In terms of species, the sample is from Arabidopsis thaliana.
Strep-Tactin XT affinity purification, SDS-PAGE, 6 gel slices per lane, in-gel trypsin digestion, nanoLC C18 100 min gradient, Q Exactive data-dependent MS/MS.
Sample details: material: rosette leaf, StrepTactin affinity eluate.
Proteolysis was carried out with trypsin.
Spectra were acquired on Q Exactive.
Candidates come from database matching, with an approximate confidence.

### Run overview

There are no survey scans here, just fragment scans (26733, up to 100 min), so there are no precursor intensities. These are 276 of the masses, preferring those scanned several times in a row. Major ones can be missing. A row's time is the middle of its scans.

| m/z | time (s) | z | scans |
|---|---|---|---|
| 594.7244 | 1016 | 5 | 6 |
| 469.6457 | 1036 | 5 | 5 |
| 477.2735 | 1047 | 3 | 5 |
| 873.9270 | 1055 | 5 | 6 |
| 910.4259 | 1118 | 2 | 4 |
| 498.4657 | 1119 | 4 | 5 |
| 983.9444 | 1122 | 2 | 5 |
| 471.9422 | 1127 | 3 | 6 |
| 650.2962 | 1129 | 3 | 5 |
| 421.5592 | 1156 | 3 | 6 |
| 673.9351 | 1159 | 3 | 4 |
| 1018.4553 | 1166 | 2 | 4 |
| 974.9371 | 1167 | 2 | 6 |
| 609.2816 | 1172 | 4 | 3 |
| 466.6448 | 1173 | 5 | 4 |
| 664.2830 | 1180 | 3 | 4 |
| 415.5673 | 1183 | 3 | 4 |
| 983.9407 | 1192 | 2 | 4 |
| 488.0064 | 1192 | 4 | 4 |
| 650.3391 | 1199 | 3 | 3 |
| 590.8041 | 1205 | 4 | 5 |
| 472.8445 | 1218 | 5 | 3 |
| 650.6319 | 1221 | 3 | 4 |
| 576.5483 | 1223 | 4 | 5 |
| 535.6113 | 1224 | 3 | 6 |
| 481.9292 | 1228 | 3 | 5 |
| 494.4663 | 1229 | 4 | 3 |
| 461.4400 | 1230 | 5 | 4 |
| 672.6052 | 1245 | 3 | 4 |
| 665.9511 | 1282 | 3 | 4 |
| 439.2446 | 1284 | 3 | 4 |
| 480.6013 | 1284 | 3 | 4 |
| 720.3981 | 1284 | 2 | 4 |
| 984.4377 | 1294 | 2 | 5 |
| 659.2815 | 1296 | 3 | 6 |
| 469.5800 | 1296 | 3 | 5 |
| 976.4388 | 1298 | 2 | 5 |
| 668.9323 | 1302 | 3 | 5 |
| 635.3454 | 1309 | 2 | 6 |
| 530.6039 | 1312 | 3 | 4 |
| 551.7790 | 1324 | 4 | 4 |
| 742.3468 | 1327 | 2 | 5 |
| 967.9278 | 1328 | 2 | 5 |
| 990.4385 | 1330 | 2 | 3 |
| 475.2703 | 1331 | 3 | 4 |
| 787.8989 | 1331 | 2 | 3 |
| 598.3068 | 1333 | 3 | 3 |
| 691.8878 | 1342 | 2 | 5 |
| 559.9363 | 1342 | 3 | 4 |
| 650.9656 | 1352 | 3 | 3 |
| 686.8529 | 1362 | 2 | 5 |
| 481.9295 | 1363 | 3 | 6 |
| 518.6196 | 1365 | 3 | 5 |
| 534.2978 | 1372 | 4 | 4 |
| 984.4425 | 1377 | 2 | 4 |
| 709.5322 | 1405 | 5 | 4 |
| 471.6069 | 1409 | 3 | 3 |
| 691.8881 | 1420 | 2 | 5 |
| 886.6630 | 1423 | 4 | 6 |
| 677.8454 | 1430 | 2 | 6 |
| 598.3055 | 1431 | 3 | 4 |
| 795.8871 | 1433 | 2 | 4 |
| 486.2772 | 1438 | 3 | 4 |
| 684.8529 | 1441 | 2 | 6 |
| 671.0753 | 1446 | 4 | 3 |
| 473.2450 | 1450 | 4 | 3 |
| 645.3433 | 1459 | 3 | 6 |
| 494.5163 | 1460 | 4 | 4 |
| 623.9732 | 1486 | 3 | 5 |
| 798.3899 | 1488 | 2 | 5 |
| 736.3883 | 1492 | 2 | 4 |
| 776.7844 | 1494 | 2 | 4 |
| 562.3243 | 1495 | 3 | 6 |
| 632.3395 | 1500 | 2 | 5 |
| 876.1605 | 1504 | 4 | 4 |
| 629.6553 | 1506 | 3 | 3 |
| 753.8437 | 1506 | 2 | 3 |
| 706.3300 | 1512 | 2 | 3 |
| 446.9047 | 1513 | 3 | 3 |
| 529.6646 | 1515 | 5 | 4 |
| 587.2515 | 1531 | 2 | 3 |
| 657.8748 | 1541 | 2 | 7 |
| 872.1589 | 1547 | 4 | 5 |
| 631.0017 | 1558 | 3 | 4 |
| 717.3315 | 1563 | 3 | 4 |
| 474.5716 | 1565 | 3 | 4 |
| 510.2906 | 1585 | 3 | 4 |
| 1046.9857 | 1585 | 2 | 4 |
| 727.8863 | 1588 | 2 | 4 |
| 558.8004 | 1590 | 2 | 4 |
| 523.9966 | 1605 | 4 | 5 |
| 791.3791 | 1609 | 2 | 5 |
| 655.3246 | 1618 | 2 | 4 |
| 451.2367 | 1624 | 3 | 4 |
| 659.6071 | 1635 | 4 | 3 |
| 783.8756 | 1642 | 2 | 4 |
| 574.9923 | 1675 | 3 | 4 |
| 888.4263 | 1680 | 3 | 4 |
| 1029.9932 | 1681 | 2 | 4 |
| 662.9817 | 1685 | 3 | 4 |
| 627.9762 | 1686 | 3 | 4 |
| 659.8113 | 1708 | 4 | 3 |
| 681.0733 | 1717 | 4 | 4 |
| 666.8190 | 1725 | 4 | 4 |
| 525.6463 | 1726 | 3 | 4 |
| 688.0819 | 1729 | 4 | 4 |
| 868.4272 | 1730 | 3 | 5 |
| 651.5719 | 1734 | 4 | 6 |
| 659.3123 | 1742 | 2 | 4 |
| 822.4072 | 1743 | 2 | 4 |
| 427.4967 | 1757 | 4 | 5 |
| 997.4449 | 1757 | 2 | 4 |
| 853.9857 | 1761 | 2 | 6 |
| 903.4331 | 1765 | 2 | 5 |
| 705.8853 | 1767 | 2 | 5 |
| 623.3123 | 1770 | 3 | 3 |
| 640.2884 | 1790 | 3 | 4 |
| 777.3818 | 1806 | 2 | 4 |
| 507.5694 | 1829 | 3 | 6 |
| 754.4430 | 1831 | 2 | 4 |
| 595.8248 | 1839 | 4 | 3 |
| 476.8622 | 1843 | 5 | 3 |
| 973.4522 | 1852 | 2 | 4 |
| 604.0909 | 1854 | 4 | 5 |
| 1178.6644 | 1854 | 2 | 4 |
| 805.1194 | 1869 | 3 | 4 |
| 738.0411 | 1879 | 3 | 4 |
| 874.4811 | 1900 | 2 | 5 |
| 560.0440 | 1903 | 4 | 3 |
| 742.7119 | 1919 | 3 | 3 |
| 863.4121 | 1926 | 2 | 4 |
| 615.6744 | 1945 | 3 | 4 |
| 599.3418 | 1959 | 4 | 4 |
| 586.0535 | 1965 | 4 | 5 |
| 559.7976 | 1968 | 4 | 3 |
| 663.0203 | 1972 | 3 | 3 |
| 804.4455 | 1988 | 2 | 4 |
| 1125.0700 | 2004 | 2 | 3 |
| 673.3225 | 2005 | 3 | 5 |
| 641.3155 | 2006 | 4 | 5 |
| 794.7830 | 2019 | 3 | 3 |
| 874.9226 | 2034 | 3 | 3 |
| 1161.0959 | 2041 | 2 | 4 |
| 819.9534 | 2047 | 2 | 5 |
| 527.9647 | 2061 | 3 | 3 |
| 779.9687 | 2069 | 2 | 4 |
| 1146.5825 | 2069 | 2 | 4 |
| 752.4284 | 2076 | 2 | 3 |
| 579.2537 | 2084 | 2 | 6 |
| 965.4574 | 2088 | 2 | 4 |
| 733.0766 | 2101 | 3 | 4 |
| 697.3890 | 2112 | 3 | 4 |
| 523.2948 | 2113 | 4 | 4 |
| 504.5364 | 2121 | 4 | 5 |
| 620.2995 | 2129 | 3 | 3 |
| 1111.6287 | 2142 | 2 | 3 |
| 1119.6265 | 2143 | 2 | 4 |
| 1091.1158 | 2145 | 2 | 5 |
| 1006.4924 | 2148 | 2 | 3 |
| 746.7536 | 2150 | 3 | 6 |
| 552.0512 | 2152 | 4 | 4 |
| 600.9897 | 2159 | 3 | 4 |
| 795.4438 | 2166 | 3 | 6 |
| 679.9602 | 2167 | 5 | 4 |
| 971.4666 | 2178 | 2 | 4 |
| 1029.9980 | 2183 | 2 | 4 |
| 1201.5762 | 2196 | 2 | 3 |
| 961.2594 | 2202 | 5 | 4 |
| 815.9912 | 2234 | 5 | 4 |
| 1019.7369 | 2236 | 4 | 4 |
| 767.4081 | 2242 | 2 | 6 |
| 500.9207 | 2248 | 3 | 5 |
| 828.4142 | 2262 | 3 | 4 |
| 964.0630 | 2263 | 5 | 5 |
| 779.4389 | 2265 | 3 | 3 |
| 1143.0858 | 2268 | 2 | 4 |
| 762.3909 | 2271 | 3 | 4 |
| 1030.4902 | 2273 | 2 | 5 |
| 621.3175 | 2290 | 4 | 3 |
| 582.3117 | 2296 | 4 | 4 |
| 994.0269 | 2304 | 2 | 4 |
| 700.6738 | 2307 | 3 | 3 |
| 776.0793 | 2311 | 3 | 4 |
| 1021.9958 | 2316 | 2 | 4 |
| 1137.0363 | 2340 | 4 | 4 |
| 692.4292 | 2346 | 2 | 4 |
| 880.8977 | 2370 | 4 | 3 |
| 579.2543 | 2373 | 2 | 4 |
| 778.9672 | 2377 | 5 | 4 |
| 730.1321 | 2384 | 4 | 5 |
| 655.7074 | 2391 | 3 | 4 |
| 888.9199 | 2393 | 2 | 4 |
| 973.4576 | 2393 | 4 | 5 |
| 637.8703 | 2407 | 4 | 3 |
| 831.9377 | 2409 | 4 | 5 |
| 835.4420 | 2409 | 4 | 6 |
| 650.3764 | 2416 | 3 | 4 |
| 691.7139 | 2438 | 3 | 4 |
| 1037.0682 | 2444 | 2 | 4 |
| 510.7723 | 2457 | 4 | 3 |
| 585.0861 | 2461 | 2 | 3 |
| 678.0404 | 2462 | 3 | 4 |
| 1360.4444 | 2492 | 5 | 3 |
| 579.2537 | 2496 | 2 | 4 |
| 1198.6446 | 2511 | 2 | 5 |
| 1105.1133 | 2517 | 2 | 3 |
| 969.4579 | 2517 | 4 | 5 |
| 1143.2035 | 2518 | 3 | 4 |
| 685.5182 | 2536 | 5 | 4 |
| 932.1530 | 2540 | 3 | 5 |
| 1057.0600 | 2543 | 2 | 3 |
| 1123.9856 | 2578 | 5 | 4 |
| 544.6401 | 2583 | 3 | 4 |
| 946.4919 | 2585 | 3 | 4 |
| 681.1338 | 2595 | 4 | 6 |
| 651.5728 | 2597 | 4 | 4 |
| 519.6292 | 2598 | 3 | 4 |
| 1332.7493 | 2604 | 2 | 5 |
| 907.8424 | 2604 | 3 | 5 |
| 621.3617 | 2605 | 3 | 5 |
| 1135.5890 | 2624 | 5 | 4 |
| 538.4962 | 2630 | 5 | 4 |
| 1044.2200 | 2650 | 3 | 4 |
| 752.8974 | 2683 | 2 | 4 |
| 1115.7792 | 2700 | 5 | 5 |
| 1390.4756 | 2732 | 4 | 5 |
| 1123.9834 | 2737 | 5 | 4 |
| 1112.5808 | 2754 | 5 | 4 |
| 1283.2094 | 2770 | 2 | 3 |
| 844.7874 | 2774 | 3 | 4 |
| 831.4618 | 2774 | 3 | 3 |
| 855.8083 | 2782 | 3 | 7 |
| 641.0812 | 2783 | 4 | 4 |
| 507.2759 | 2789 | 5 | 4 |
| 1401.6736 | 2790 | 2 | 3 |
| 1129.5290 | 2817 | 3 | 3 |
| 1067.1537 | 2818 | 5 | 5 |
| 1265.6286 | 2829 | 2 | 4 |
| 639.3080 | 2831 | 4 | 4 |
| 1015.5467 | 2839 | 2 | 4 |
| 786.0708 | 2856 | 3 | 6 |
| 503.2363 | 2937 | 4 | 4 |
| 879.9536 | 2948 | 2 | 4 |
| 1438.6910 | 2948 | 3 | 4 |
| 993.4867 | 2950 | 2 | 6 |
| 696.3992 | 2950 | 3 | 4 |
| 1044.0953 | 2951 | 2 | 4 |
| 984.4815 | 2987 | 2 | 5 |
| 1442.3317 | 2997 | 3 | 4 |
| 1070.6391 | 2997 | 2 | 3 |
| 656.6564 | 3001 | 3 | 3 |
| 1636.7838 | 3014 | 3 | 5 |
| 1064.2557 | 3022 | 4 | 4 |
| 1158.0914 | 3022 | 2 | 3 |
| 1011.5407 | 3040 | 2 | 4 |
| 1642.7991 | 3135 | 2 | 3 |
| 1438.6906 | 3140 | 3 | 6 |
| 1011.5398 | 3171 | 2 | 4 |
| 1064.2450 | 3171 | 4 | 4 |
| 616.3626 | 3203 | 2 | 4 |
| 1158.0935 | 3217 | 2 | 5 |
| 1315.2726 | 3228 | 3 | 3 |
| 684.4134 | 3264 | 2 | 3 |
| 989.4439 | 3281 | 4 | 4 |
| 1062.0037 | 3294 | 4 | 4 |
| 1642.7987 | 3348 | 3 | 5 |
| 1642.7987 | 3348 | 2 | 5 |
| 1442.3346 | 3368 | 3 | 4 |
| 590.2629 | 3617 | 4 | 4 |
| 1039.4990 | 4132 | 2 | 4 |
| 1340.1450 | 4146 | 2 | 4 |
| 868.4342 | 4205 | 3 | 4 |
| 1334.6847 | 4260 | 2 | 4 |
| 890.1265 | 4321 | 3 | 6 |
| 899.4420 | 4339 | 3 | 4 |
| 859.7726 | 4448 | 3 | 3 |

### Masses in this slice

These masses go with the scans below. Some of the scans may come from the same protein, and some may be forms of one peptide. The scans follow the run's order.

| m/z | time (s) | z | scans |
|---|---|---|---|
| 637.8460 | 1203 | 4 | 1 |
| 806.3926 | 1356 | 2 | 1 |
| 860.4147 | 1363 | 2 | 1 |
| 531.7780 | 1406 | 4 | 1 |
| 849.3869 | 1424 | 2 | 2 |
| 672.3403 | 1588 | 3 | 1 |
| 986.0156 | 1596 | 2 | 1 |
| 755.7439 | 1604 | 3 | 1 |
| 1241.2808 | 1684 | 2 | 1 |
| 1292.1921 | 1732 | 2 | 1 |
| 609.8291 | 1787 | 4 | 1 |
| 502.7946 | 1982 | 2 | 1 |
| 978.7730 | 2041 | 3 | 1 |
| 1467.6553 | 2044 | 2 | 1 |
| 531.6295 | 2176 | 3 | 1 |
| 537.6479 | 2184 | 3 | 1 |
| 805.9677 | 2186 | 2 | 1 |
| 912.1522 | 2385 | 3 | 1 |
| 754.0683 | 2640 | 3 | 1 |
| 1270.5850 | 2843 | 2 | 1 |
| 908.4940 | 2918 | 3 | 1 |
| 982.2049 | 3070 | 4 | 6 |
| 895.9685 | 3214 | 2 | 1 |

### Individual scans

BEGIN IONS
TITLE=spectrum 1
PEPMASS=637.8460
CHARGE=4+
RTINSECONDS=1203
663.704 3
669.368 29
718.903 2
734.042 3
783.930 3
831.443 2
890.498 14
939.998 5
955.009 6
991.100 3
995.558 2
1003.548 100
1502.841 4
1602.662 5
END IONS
Ions assigned: none made
Rank 1: unassigned

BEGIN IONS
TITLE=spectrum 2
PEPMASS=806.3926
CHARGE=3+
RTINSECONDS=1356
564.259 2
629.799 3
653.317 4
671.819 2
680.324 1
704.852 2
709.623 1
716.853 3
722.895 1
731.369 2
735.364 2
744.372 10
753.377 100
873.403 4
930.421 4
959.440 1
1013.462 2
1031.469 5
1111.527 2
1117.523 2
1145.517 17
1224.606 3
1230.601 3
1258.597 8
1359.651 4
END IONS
Ions assigned:
629.80 → y11²⁺
671.82 → y12-NH3²⁺
680.32 → y12²⁺
735.36 → y6-H2O
753.38 → y6
1230.60 → b11
1258.60 → y11
1359.65 → y12
Rank 1: EDATESRLRTAAYEALNEVVR plus an aluminium ion in place of three protons (+23.958 Da), site not determined (confidence 0.30)

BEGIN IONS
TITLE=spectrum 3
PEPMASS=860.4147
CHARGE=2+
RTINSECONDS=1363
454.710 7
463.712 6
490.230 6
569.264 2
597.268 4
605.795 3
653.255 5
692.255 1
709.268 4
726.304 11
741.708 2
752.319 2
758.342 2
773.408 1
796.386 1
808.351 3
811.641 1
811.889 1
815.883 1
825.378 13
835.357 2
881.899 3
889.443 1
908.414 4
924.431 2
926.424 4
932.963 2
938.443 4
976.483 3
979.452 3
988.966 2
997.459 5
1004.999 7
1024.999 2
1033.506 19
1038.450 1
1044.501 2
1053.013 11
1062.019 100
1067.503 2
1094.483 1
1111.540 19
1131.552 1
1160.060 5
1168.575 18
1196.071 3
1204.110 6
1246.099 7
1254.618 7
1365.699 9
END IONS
Ions assigned: none made
Rank 1: not identified

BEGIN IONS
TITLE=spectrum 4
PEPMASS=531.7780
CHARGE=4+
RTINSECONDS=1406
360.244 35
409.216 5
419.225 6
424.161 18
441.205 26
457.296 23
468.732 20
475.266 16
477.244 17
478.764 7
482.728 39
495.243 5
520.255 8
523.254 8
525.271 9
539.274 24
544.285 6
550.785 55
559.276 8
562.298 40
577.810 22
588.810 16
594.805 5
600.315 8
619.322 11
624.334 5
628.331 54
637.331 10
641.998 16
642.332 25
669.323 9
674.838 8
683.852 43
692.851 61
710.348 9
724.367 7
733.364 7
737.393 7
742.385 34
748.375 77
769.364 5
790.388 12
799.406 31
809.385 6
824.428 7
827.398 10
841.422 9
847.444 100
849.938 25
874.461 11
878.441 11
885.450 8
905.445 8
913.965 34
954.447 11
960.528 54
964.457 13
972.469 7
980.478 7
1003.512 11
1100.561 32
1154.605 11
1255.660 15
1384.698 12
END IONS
Ions assigned:
419.23 → y11³⁺
475.27 → y4
544.29 → y5-H2O
562.30 → y5
577.81 → y10²⁺
619.32 → y11-H2O²⁺
628.33 → y11²⁺
642.00 → y18³⁺
642.33 → y18³⁺+i
683.85 → y12-H2O²⁺
692.85 → y12²⁺
742.39 → y13²⁺
748.38 → y6
799.41 → y14²⁺
841.42 → y15-NH3²⁺
847.44 → y7
849.94 → y15²⁺
885.45 → y16²⁺
905.45 → y17-NH3²⁺
913.97 → y17²⁺
960.53 → y8
1154.61 → y10
1255.66 → y11
1384.70 → y12
Rank 1: LSPGATNVETGHIVWSDGKR (confidence 0.99)

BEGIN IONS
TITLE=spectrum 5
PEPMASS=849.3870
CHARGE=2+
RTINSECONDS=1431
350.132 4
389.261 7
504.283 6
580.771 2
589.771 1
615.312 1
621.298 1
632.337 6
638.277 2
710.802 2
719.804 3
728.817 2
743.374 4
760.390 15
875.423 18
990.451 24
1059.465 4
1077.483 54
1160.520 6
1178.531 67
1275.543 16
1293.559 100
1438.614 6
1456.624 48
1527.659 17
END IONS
Ions assigned:
504.28 → y4
589.77 → y10²⁺
615.31 → y5-NH3
632.34 → y5
638.28 → y11-H2O²⁺
719.80 → y12-H2O²⁺
728.82 → y12²⁺
743.37 → y6-NH3
760.39 → y6
875.42 → y7
990.45 → y8
1059.47 → y9-H2O
1077.48 → y9
1160.52 → y10-H2O
1178.53 → y10
1275.54 → y11-H2O
1293.56 → y11
1438.61 → y12-H2O
1456.62 → y12
1527.66 → y13
Rank 1: GLAYDTSDDQQDITR (confidence 0.99)

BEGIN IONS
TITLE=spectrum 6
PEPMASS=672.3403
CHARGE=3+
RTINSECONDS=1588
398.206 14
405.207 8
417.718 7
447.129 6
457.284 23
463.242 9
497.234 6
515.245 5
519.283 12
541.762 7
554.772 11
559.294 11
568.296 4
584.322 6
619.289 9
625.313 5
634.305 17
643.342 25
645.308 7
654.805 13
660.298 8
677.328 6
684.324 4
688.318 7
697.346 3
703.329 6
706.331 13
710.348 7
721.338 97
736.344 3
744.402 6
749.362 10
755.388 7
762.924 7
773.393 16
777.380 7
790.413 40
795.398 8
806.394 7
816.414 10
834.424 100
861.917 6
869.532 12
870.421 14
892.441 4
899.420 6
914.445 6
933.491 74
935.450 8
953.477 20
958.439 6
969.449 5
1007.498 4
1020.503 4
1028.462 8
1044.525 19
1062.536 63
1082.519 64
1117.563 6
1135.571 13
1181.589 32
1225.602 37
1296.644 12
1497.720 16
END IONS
Ions assigned:
417.72 → y7²⁺
519.28 → y4
541.76 → b9²⁺
634.31 → y5
703.33 → y6-H2O
721.34 → y6
749.36 → y13²⁺
773.39 → b7-NH3
790.41 → b7
806.39 → b14²⁺
816.41 → y7-H2O
834.42 → y7
861.92 → y15-NH3²⁺
870.42 → y15²⁺
933.49 → y8
953.48 → b8
1044.53 → y9-H2O
1062.54 → y9
1082.52 → b9
1181.59 → b10
1225.60 → y10
1296.64 → y11
1497.72 → y13
Rank 1: FKEISNAYEVLSDDEKK (confidence 0.99)

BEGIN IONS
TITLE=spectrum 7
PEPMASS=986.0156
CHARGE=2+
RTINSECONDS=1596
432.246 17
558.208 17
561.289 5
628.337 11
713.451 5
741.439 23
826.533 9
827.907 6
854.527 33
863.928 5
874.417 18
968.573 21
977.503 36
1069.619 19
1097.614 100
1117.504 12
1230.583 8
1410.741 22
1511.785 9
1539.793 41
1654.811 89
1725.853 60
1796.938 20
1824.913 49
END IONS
Ions assigned:
432.25 → y4
558.21 → internal PSEED
561.29 → y5
713.45 → a6
741.44 → b6
826.53 → a7
827.91 → b14²⁺
854.53 → b7
874.42 → y8
968.57 → b8
977.50 → parent-NH3²⁺
1069.62 → a9
1097.61 → b9
1117.50 → y10
1230.58 → y11
1410.74 → b12
1511.79 → a13
1539.79 → b13
1654.81 → b14
1725.85 → b15
1824.91 → b16
Rank 1: RFQPVLINEPSEEDAVK (confidence 0.99)

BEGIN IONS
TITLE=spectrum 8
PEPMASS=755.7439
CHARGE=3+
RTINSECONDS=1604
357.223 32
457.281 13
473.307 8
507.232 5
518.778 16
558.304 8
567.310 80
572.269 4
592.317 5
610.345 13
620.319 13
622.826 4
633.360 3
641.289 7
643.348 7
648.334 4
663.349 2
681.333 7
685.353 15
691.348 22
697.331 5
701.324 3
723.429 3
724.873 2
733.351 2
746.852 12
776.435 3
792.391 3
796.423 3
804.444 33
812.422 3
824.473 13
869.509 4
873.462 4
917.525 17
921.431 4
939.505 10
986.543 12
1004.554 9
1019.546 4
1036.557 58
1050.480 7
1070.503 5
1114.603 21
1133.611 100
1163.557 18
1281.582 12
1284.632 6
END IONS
Ions assigned:
507.23 → b6
518.78 → y9²⁺
558.30 → b12-NH3²⁺
567.31 → y10²⁺
610.35 → y5
620.32 → b7
622.83 → y11-NH3²⁺
723.43 → y6
804.44 → b9
824.47 → y7
917.53 → b10
939.51 → y8
986.54 → b11-H2O
1004.55 → b11
1036.56 → y9
1114.60 → b12-H2O
1133.61 → y10
Rank 1: GGGPTHLAILSQPPDTIHGQLR (confidence 0.99)

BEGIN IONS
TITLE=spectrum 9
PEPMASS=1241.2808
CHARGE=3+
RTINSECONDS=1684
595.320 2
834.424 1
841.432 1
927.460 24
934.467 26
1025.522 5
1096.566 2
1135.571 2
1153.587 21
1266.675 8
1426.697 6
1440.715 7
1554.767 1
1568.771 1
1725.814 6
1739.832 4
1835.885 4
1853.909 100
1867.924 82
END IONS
Ions assigned:
927.46 → b18²⁺
1426.70 → y27²⁺
1739.83 → y16
1835.89 → b18-H2O
1853.91 → b18
Rank 1: LEPLMNGGGQERGLRSGTGATQQIVGFGAAC(+57.02)ELAM(+15.99)K picked at isotope +1 (confidence 0.30); LEPLMN(+0.98)GGGQERGLRSGTGATQQIVGFGAAC(+57.02)ELAM(+15.99)K (confidence 0.25)

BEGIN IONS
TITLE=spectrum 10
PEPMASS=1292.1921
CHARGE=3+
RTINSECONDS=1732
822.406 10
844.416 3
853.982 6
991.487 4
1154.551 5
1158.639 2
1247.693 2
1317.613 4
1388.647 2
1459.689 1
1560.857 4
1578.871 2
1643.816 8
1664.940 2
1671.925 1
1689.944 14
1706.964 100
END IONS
Ions assigned: none made
Rank 1: not identified

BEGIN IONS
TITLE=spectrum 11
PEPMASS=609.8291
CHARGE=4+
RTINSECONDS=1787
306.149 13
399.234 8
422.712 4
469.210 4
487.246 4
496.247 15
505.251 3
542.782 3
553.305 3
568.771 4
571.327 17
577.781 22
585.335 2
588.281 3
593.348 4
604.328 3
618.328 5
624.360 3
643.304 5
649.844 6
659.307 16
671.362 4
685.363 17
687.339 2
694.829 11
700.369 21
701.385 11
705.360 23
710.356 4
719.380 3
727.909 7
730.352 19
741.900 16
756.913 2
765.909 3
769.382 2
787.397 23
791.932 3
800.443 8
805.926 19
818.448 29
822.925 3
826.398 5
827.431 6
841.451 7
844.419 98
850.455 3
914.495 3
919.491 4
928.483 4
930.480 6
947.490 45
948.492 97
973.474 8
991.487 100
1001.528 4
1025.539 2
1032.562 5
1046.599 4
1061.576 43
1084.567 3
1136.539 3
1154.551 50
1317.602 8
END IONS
Ions assigned: none made
Rank 1: unknown

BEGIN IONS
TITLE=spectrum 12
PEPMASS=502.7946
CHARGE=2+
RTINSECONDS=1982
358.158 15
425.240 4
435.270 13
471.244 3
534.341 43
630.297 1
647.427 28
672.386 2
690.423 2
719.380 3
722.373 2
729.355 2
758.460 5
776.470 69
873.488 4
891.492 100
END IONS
Ions assigned:
358.16 → b3
435.27 → y3
471.24 → b4
534.34 → y4
647.43 → y5
758.46 → y6-H2O
776.47 → y6
873.49 → y7-H2O
891.49 → y7
Rank 1: IDEIVIFR (confidence 0.99)

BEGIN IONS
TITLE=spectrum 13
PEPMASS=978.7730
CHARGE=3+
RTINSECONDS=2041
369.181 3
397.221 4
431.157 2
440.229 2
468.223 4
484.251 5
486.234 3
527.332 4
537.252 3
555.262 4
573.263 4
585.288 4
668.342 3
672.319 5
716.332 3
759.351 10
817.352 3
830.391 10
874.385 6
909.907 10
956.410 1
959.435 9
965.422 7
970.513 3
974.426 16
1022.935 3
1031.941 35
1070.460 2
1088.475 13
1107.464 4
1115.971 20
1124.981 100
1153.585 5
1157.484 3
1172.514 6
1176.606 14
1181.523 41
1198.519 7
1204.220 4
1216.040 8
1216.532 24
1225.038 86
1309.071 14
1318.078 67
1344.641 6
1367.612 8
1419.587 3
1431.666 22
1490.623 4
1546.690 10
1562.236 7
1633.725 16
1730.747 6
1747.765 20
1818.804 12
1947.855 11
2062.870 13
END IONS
Ions assigned:
431.16 → internal WDE
468.22 → b4-H2O
486.23 → b4
555.26 → b5-H2O
573.26 → b5
585.29 → y5
668.34 → b6-H2O
672.32 → y6
716.33 → y13²⁺
759.35 → y7
830.39 → y8
874.39 → y16²⁺
909.91 → y17²⁺
959.44 → y9
965.42 → y18-H2O²⁺
974.43 → y18²⁺
1022.94 → y19-H2O²⁺
1031.94 → y19²⁺
1070.46 → y10-H2O
1088.48 → y10
1115.97 → y20-H2O²⁺
1124.98 → y20²⁺
1172.51 → y21-H2O²⁺
1181.52 → y21²⁺
1198.52 → y11-H2O
1216.04 → y22-H2O²⁺
1216.53 → y11
1225.04 → y22²⁺
1309.07 → y23-H2O²⁺
1318.08 → y23²⁺
1344.64 → y12
1367.61 → y24²⁺
1431.67 → y13
1546.69 → y14
1633.73 → y15
1730.75 → y16-NH3
1747.77 → y16
1818.80 → y17
1947.86 → y18
2062.87 → y19
Rank 1: EAVWSIWDEANSDSKQEEASSTSYSK (confidence 0.99)

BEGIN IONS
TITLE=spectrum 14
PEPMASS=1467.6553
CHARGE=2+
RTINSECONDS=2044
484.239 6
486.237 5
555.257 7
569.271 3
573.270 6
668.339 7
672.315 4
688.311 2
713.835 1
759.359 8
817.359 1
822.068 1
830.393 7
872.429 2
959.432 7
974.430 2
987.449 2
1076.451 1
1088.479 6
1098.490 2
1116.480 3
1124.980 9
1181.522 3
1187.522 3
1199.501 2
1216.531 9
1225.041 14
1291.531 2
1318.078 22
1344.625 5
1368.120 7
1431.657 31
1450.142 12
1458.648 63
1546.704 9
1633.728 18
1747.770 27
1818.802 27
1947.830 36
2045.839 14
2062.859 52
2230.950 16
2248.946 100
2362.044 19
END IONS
Same neutral mass as scan 13, in a different charge state and at about the same time. Recurring here: scan 13's y17, y18, y18²⁺, y19, y20²⁺, y21²⁺, y22²⁺ and y23²⁺.
Ions assigned:
484.24 → y4
486.24 → b4
555.26 → b5-H2O
573.27 → b5
668.34 → b6-H2O
672.32 → y6
759.36 → y7
817.36 → y15²⁺
830.39 → y8
872.43 → b7
959.43 → y9
974.43 → y18²⁺
987.45 → b8
1088.48 → y10
1098.49 → b9-H2O
1116.48 → b9
1124.98 → y20²⁺
1181.52 → y21²⁺
1187.52 → b10
1199.50 → y11-NH3
1216.53 → y11
1225.04 → y22²⁺
1318.08 → y23²⁺
1344.63 → y12
1431.66 → y13
1458.65 → parent-H2O²⁺
1546.70 → y14
1633.73 → y15
1747.77 → y16
1818.80 → y17
1947.83 → y18
2045.84 → y19-NH3
2062.86 → y19
2230.95 → y20-H2O
2248.95 → y20
2362.04 → y21
Rank 1: EAVWSIWDEANSDSKQEEASSTSYSK (confidence 0.99)

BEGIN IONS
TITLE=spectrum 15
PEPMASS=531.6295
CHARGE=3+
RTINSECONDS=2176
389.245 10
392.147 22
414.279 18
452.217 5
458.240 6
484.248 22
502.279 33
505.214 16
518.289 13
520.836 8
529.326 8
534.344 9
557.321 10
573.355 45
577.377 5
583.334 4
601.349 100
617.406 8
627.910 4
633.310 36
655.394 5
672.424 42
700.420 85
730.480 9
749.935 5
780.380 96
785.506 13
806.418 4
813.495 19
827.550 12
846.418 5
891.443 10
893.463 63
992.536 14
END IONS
Ions assigned:
389.25 → y3
392.15 → internal FDE
502.28 → b4
518.29 → y4
573.36 → a5
583.33 → b5-H2O
601.35 → b5
633.31 → y5
672.42 → a6
700.42 → b6
780.38 → y6
785.51 → a7
813.50 → b7
893.46 → y7
992.54 → y8
Rank 1: RPFTVVLFDEIEK (confidence 0.99)

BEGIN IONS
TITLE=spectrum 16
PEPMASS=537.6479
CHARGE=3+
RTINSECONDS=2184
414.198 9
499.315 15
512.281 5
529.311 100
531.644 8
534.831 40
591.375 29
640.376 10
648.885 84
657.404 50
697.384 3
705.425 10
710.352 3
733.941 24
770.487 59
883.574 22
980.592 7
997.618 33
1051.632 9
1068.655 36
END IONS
Ions assigned:
414.20 → internal DIAN
499.32 → y9²⁺
512.28 → y5-NH3
529.31 → y5
531.64 → parent-H2O³⁺
534.83 → y10²⁺
591.38 → y11²⁺
640.38 → y6-NH3
648.89 → y12²⁺
657.40 → y6
705.43 → y13²⁺
710.35 → b8-H2O
733.94 → y14²⁺
770.49 → y7
883.57 → y8
980.59 → y9-NH3
997.62 → y9
1051.63 → y10-NH3
1068.66 → y10
Rank 1: GSGLDIANLLKPSLGR (confidence 0.99)

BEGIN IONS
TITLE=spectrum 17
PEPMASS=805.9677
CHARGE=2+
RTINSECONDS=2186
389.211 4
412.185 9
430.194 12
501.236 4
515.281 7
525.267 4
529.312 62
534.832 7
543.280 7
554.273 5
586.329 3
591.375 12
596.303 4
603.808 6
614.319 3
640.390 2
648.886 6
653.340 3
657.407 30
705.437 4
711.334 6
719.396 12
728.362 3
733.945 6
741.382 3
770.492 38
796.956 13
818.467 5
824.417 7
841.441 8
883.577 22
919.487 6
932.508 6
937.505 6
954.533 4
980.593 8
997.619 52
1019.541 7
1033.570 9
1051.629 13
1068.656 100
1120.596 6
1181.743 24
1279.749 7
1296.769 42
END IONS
The same neutral mass as scan 16, at another charge and at about the same time. Shared peaks include that scan's y8, y9, y10, y10²⁺, y11²⁺, y12²⁺, y13²⁺ and y14²⁺.
Ions assigned:
412.19 → b5-H2O
430.19 → b5
515.28 → a6
525.27 → b6-H2O
529.31 → y5
534.83 → y10²⁺
543.28 → b6
591.38 → y11²⁺
596.30 → b7-H2O
614.32 → b7
648.89 → y12²⁺
657.41 → y6
705.44 → y13²⁺
711.33 → b8-NH3
728.36 → b8
733.95 → y14²⁺
770.49 → y7
824.42 → b9-NH3
841.44 → b9
883.58 → y8
937.51 → b10-NH3
954.53 → b10
980.59 → y9-NH3
997.62 → y9
1051.63 → y10-NH3
1068.66 → y10
1181.74 → y11
1279.75 → y12-NH3
1296.77 → y12
Rank 1: GSGLDIANLLKPSLGR (confidence 0.99)

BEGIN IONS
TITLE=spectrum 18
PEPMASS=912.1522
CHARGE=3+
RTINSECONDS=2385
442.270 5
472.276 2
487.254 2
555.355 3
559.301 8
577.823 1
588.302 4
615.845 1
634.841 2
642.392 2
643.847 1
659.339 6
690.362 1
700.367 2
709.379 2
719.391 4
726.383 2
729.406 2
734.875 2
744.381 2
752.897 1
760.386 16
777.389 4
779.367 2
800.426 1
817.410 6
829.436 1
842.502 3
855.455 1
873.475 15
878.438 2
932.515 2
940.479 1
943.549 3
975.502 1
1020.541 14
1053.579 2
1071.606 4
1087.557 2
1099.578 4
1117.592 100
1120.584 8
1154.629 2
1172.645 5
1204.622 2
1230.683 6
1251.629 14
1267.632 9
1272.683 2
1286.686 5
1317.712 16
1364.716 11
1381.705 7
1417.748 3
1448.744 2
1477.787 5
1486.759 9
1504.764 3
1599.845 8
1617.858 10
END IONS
Ions assigned:
442.27 → b4
472.28 → b9²⁺
487.25 → y5
555.36 → b5
559.30 → y11²⁺
577.82 → b11-H2O²⁺
588.30 → y6
615.85 → y12²⁺
634.84 → b12-H2O²⁺
642.39 → b6
643.85 → b12²⁺
659.34 → y7
700.37 → b13-H2O²⁺
709.38 → b13²⁺
729.41 → b7
744.38 → b14-NH3²⁺
752.90 → b14²⁺
760.39 → y8
800.43 → b15-H2O²⁺
842.50 → b8
855.46 → y9-H2O
873.48 → y9
943.55 → b9
1020.54 → y10
1053.58 → b10-H2O
1071.61 → b10
1099.58 → y11-H2O
1117.59 → y11
1154.63 → b11-H2O
1172.65 → b11
1230.68 → y12
1286.69 → b12
1317.71 → y13
1417.75 → b13
1448.74 → y14
1486.76 → b14-H2O
1504.76 → b14
1599.85 → b15-H2O
1617.86 → b15
Rank 1: AKIELSSLTQTNMSLPFITATADGPK (confidence 0.99)

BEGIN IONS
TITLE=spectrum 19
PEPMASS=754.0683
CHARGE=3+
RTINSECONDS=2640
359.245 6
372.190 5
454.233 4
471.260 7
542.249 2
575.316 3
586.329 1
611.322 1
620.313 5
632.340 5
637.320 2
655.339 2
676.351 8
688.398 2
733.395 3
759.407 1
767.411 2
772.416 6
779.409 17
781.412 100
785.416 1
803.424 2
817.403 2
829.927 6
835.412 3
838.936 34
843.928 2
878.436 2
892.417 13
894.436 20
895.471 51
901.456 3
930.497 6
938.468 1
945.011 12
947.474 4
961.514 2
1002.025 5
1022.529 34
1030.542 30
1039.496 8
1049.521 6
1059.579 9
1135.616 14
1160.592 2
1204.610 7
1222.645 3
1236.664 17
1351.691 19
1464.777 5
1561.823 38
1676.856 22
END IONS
Ions assigned:
359.25 → y3
372.19 → b4
454.23 → b5-NH3
471.26 → b5
575.32 → y5
632.34 → y6
676.35 → y12²⁺
772.42 → y14-H2O²⁺
779.41 → y7
781.41 → y14²⁺
829.93 → y15-H2O²⁺
838.94 → y15²⁺
894.44 → y8
895.47 → y16²⁺
945.01 → y17²⁺
1002.03 → y18²⁺
1022.53 → y9
1030.54 → y19²⁺
1135.62 → y10
1236.66 → y11
1351.69 → y12
1464.78 → y13
1561.82 → y14
1676.86 → y15
Rank 1: SLGNVIDPLDTIKDFGTDALR (confidence 0.99)

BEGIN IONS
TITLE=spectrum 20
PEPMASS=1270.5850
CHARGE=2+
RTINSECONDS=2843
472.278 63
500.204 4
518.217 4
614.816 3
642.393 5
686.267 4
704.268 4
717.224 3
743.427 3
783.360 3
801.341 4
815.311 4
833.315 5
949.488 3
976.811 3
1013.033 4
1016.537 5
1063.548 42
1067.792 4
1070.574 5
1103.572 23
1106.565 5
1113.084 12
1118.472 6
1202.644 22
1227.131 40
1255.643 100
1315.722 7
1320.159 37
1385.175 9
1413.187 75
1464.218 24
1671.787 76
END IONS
Ions assigned: none made
Rank 1: unassigned

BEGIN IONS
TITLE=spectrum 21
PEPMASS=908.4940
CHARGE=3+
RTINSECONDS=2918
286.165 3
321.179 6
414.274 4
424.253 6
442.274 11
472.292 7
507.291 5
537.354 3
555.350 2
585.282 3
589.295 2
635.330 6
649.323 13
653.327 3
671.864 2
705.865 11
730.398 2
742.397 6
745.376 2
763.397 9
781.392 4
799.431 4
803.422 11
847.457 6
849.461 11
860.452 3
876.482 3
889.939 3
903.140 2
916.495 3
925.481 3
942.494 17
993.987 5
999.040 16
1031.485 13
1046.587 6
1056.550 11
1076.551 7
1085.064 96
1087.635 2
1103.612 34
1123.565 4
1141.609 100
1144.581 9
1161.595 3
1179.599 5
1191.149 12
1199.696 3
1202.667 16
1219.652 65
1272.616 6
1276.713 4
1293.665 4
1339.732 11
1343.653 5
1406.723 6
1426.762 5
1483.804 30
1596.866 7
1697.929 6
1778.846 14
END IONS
Ions assigned:
321.18 → y3
414.27 → a5
424.25 → b5-H2O
442.27 → b5
555.35 → b6
635.33 → y6
742.40 → y15²⁺
745.38 → y7-H2O
763.40 → y7
849.46 → y17²⁺
876.48 → y8
942.49 → y19²⁺
999.04 → y20²⁺
1046.59 → y10
1056.55 → y21²⁺
1076.55 → y22-NH3²⁺
1085.06 → y22²⁺
1103.61 → y11
1141.61 → y23²⁺
1191.15 → y24²⁺
1202.67 → y12
1219.65 → y25²⁺
1339.73 → y13
1426.76 → y14
1483.80 → y15
1596.87 → y16
1697.93 → y17
Rank 1: TAIGVLGDLADTLGSHVGGLIQQSVSSK (confidence 0.99)

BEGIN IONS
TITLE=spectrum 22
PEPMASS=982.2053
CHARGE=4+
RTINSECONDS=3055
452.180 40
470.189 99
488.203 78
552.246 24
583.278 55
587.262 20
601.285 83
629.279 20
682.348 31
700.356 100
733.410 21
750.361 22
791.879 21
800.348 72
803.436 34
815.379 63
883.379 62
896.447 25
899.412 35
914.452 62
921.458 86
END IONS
Ions assigned: none made
Rank 1: no peptide assigned

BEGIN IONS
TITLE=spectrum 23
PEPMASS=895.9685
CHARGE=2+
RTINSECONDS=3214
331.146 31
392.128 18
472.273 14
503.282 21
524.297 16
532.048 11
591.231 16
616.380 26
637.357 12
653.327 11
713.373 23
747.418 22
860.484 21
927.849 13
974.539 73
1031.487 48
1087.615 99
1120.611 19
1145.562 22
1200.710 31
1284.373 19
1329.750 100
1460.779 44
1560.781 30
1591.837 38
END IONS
Ions assigned:
331.15 → b3
503.28 → y4
591.23 → b5
747.42 → y6
860.48 → y7
974.54 → y8
1087.62 → y9
1200.71 → y10
1329.75 → y11
1460.78 → y12
1591.84 → y13
Rank 1: AQMMEILNLMLQDLK (confidence 0.99)

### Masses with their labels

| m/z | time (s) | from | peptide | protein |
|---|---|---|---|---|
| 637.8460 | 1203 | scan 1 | unassigned | - |
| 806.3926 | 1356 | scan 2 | EDATESRLRTAAYEALNEVVR plus an aluminium ion in place of three protons (+23.958 Da), site not determined (only a guess) | KPNB1, if the peptide is right |
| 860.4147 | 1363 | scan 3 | unassigned | - |
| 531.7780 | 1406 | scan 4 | LSPGATNVETGHIVWSDGKR | SBT1.5 |
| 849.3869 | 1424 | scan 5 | GLAYDTSDDQQDITR | RCA |
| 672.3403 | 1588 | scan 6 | FKEISNAYEVLSDDEKK | DJA6 |
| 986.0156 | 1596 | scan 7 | RFQPVLINEPSEEDAVK | CLPD |
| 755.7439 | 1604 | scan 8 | GGGPTHLAILSQPPDTIHGQLR | PPC2 |
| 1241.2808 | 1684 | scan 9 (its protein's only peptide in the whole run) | LEPLMNGGGQERGLRSGTGATQQIVGFGAAC(+57.02)ELAM(+15.99)K picked at isotope +1 (only a guess) | NIFS1, if the peptide is right (rests on one peptide) |
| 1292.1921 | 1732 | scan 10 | unassigned | - |
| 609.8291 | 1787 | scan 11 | unassigned | - |
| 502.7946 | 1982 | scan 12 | IDEIVIFR | CLPD |
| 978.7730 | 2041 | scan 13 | EAVWSIWDEANSDSKQEEASSTSYSK | CLPD |
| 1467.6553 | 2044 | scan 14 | EAVWSIWDEANSDSKQEEASSTSYSK | CLPD |
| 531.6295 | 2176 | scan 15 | RPFTVVLFDEIEK | CLPD |
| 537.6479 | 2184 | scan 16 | GSGLDIANLLKPSLGR | CLPD |
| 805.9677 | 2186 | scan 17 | GSGLDIANLLKPSLGR | CLPD |
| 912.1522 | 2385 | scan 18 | AKIELSSLTQTNMSLPFITATADGPK | HSP70-6 (or a close relative) |
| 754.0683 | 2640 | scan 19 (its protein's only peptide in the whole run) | SLGNVIDPLDTIKDFGTDALR | EMB2247 (rests on one peptide) |
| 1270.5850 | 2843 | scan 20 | unassigned | - |
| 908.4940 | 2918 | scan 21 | TAIGVLGDLADTLGSHVGGLIQQSVSSK | KPNB1 |
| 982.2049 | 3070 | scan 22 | unassigned | - |
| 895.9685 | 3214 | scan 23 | AQMMEILNLMLQDLK | CLPD |

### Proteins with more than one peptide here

- Scans 7, 12, 13, 14, 15, 16, 17 and 23: 6 peptides of Chaperone protein ClpD, chloroplastic (CLPD, P42762). These scans cover residues 137-162, 404-419, 446-462, 728-740, 828-835 and 840-854 of its 945 residues.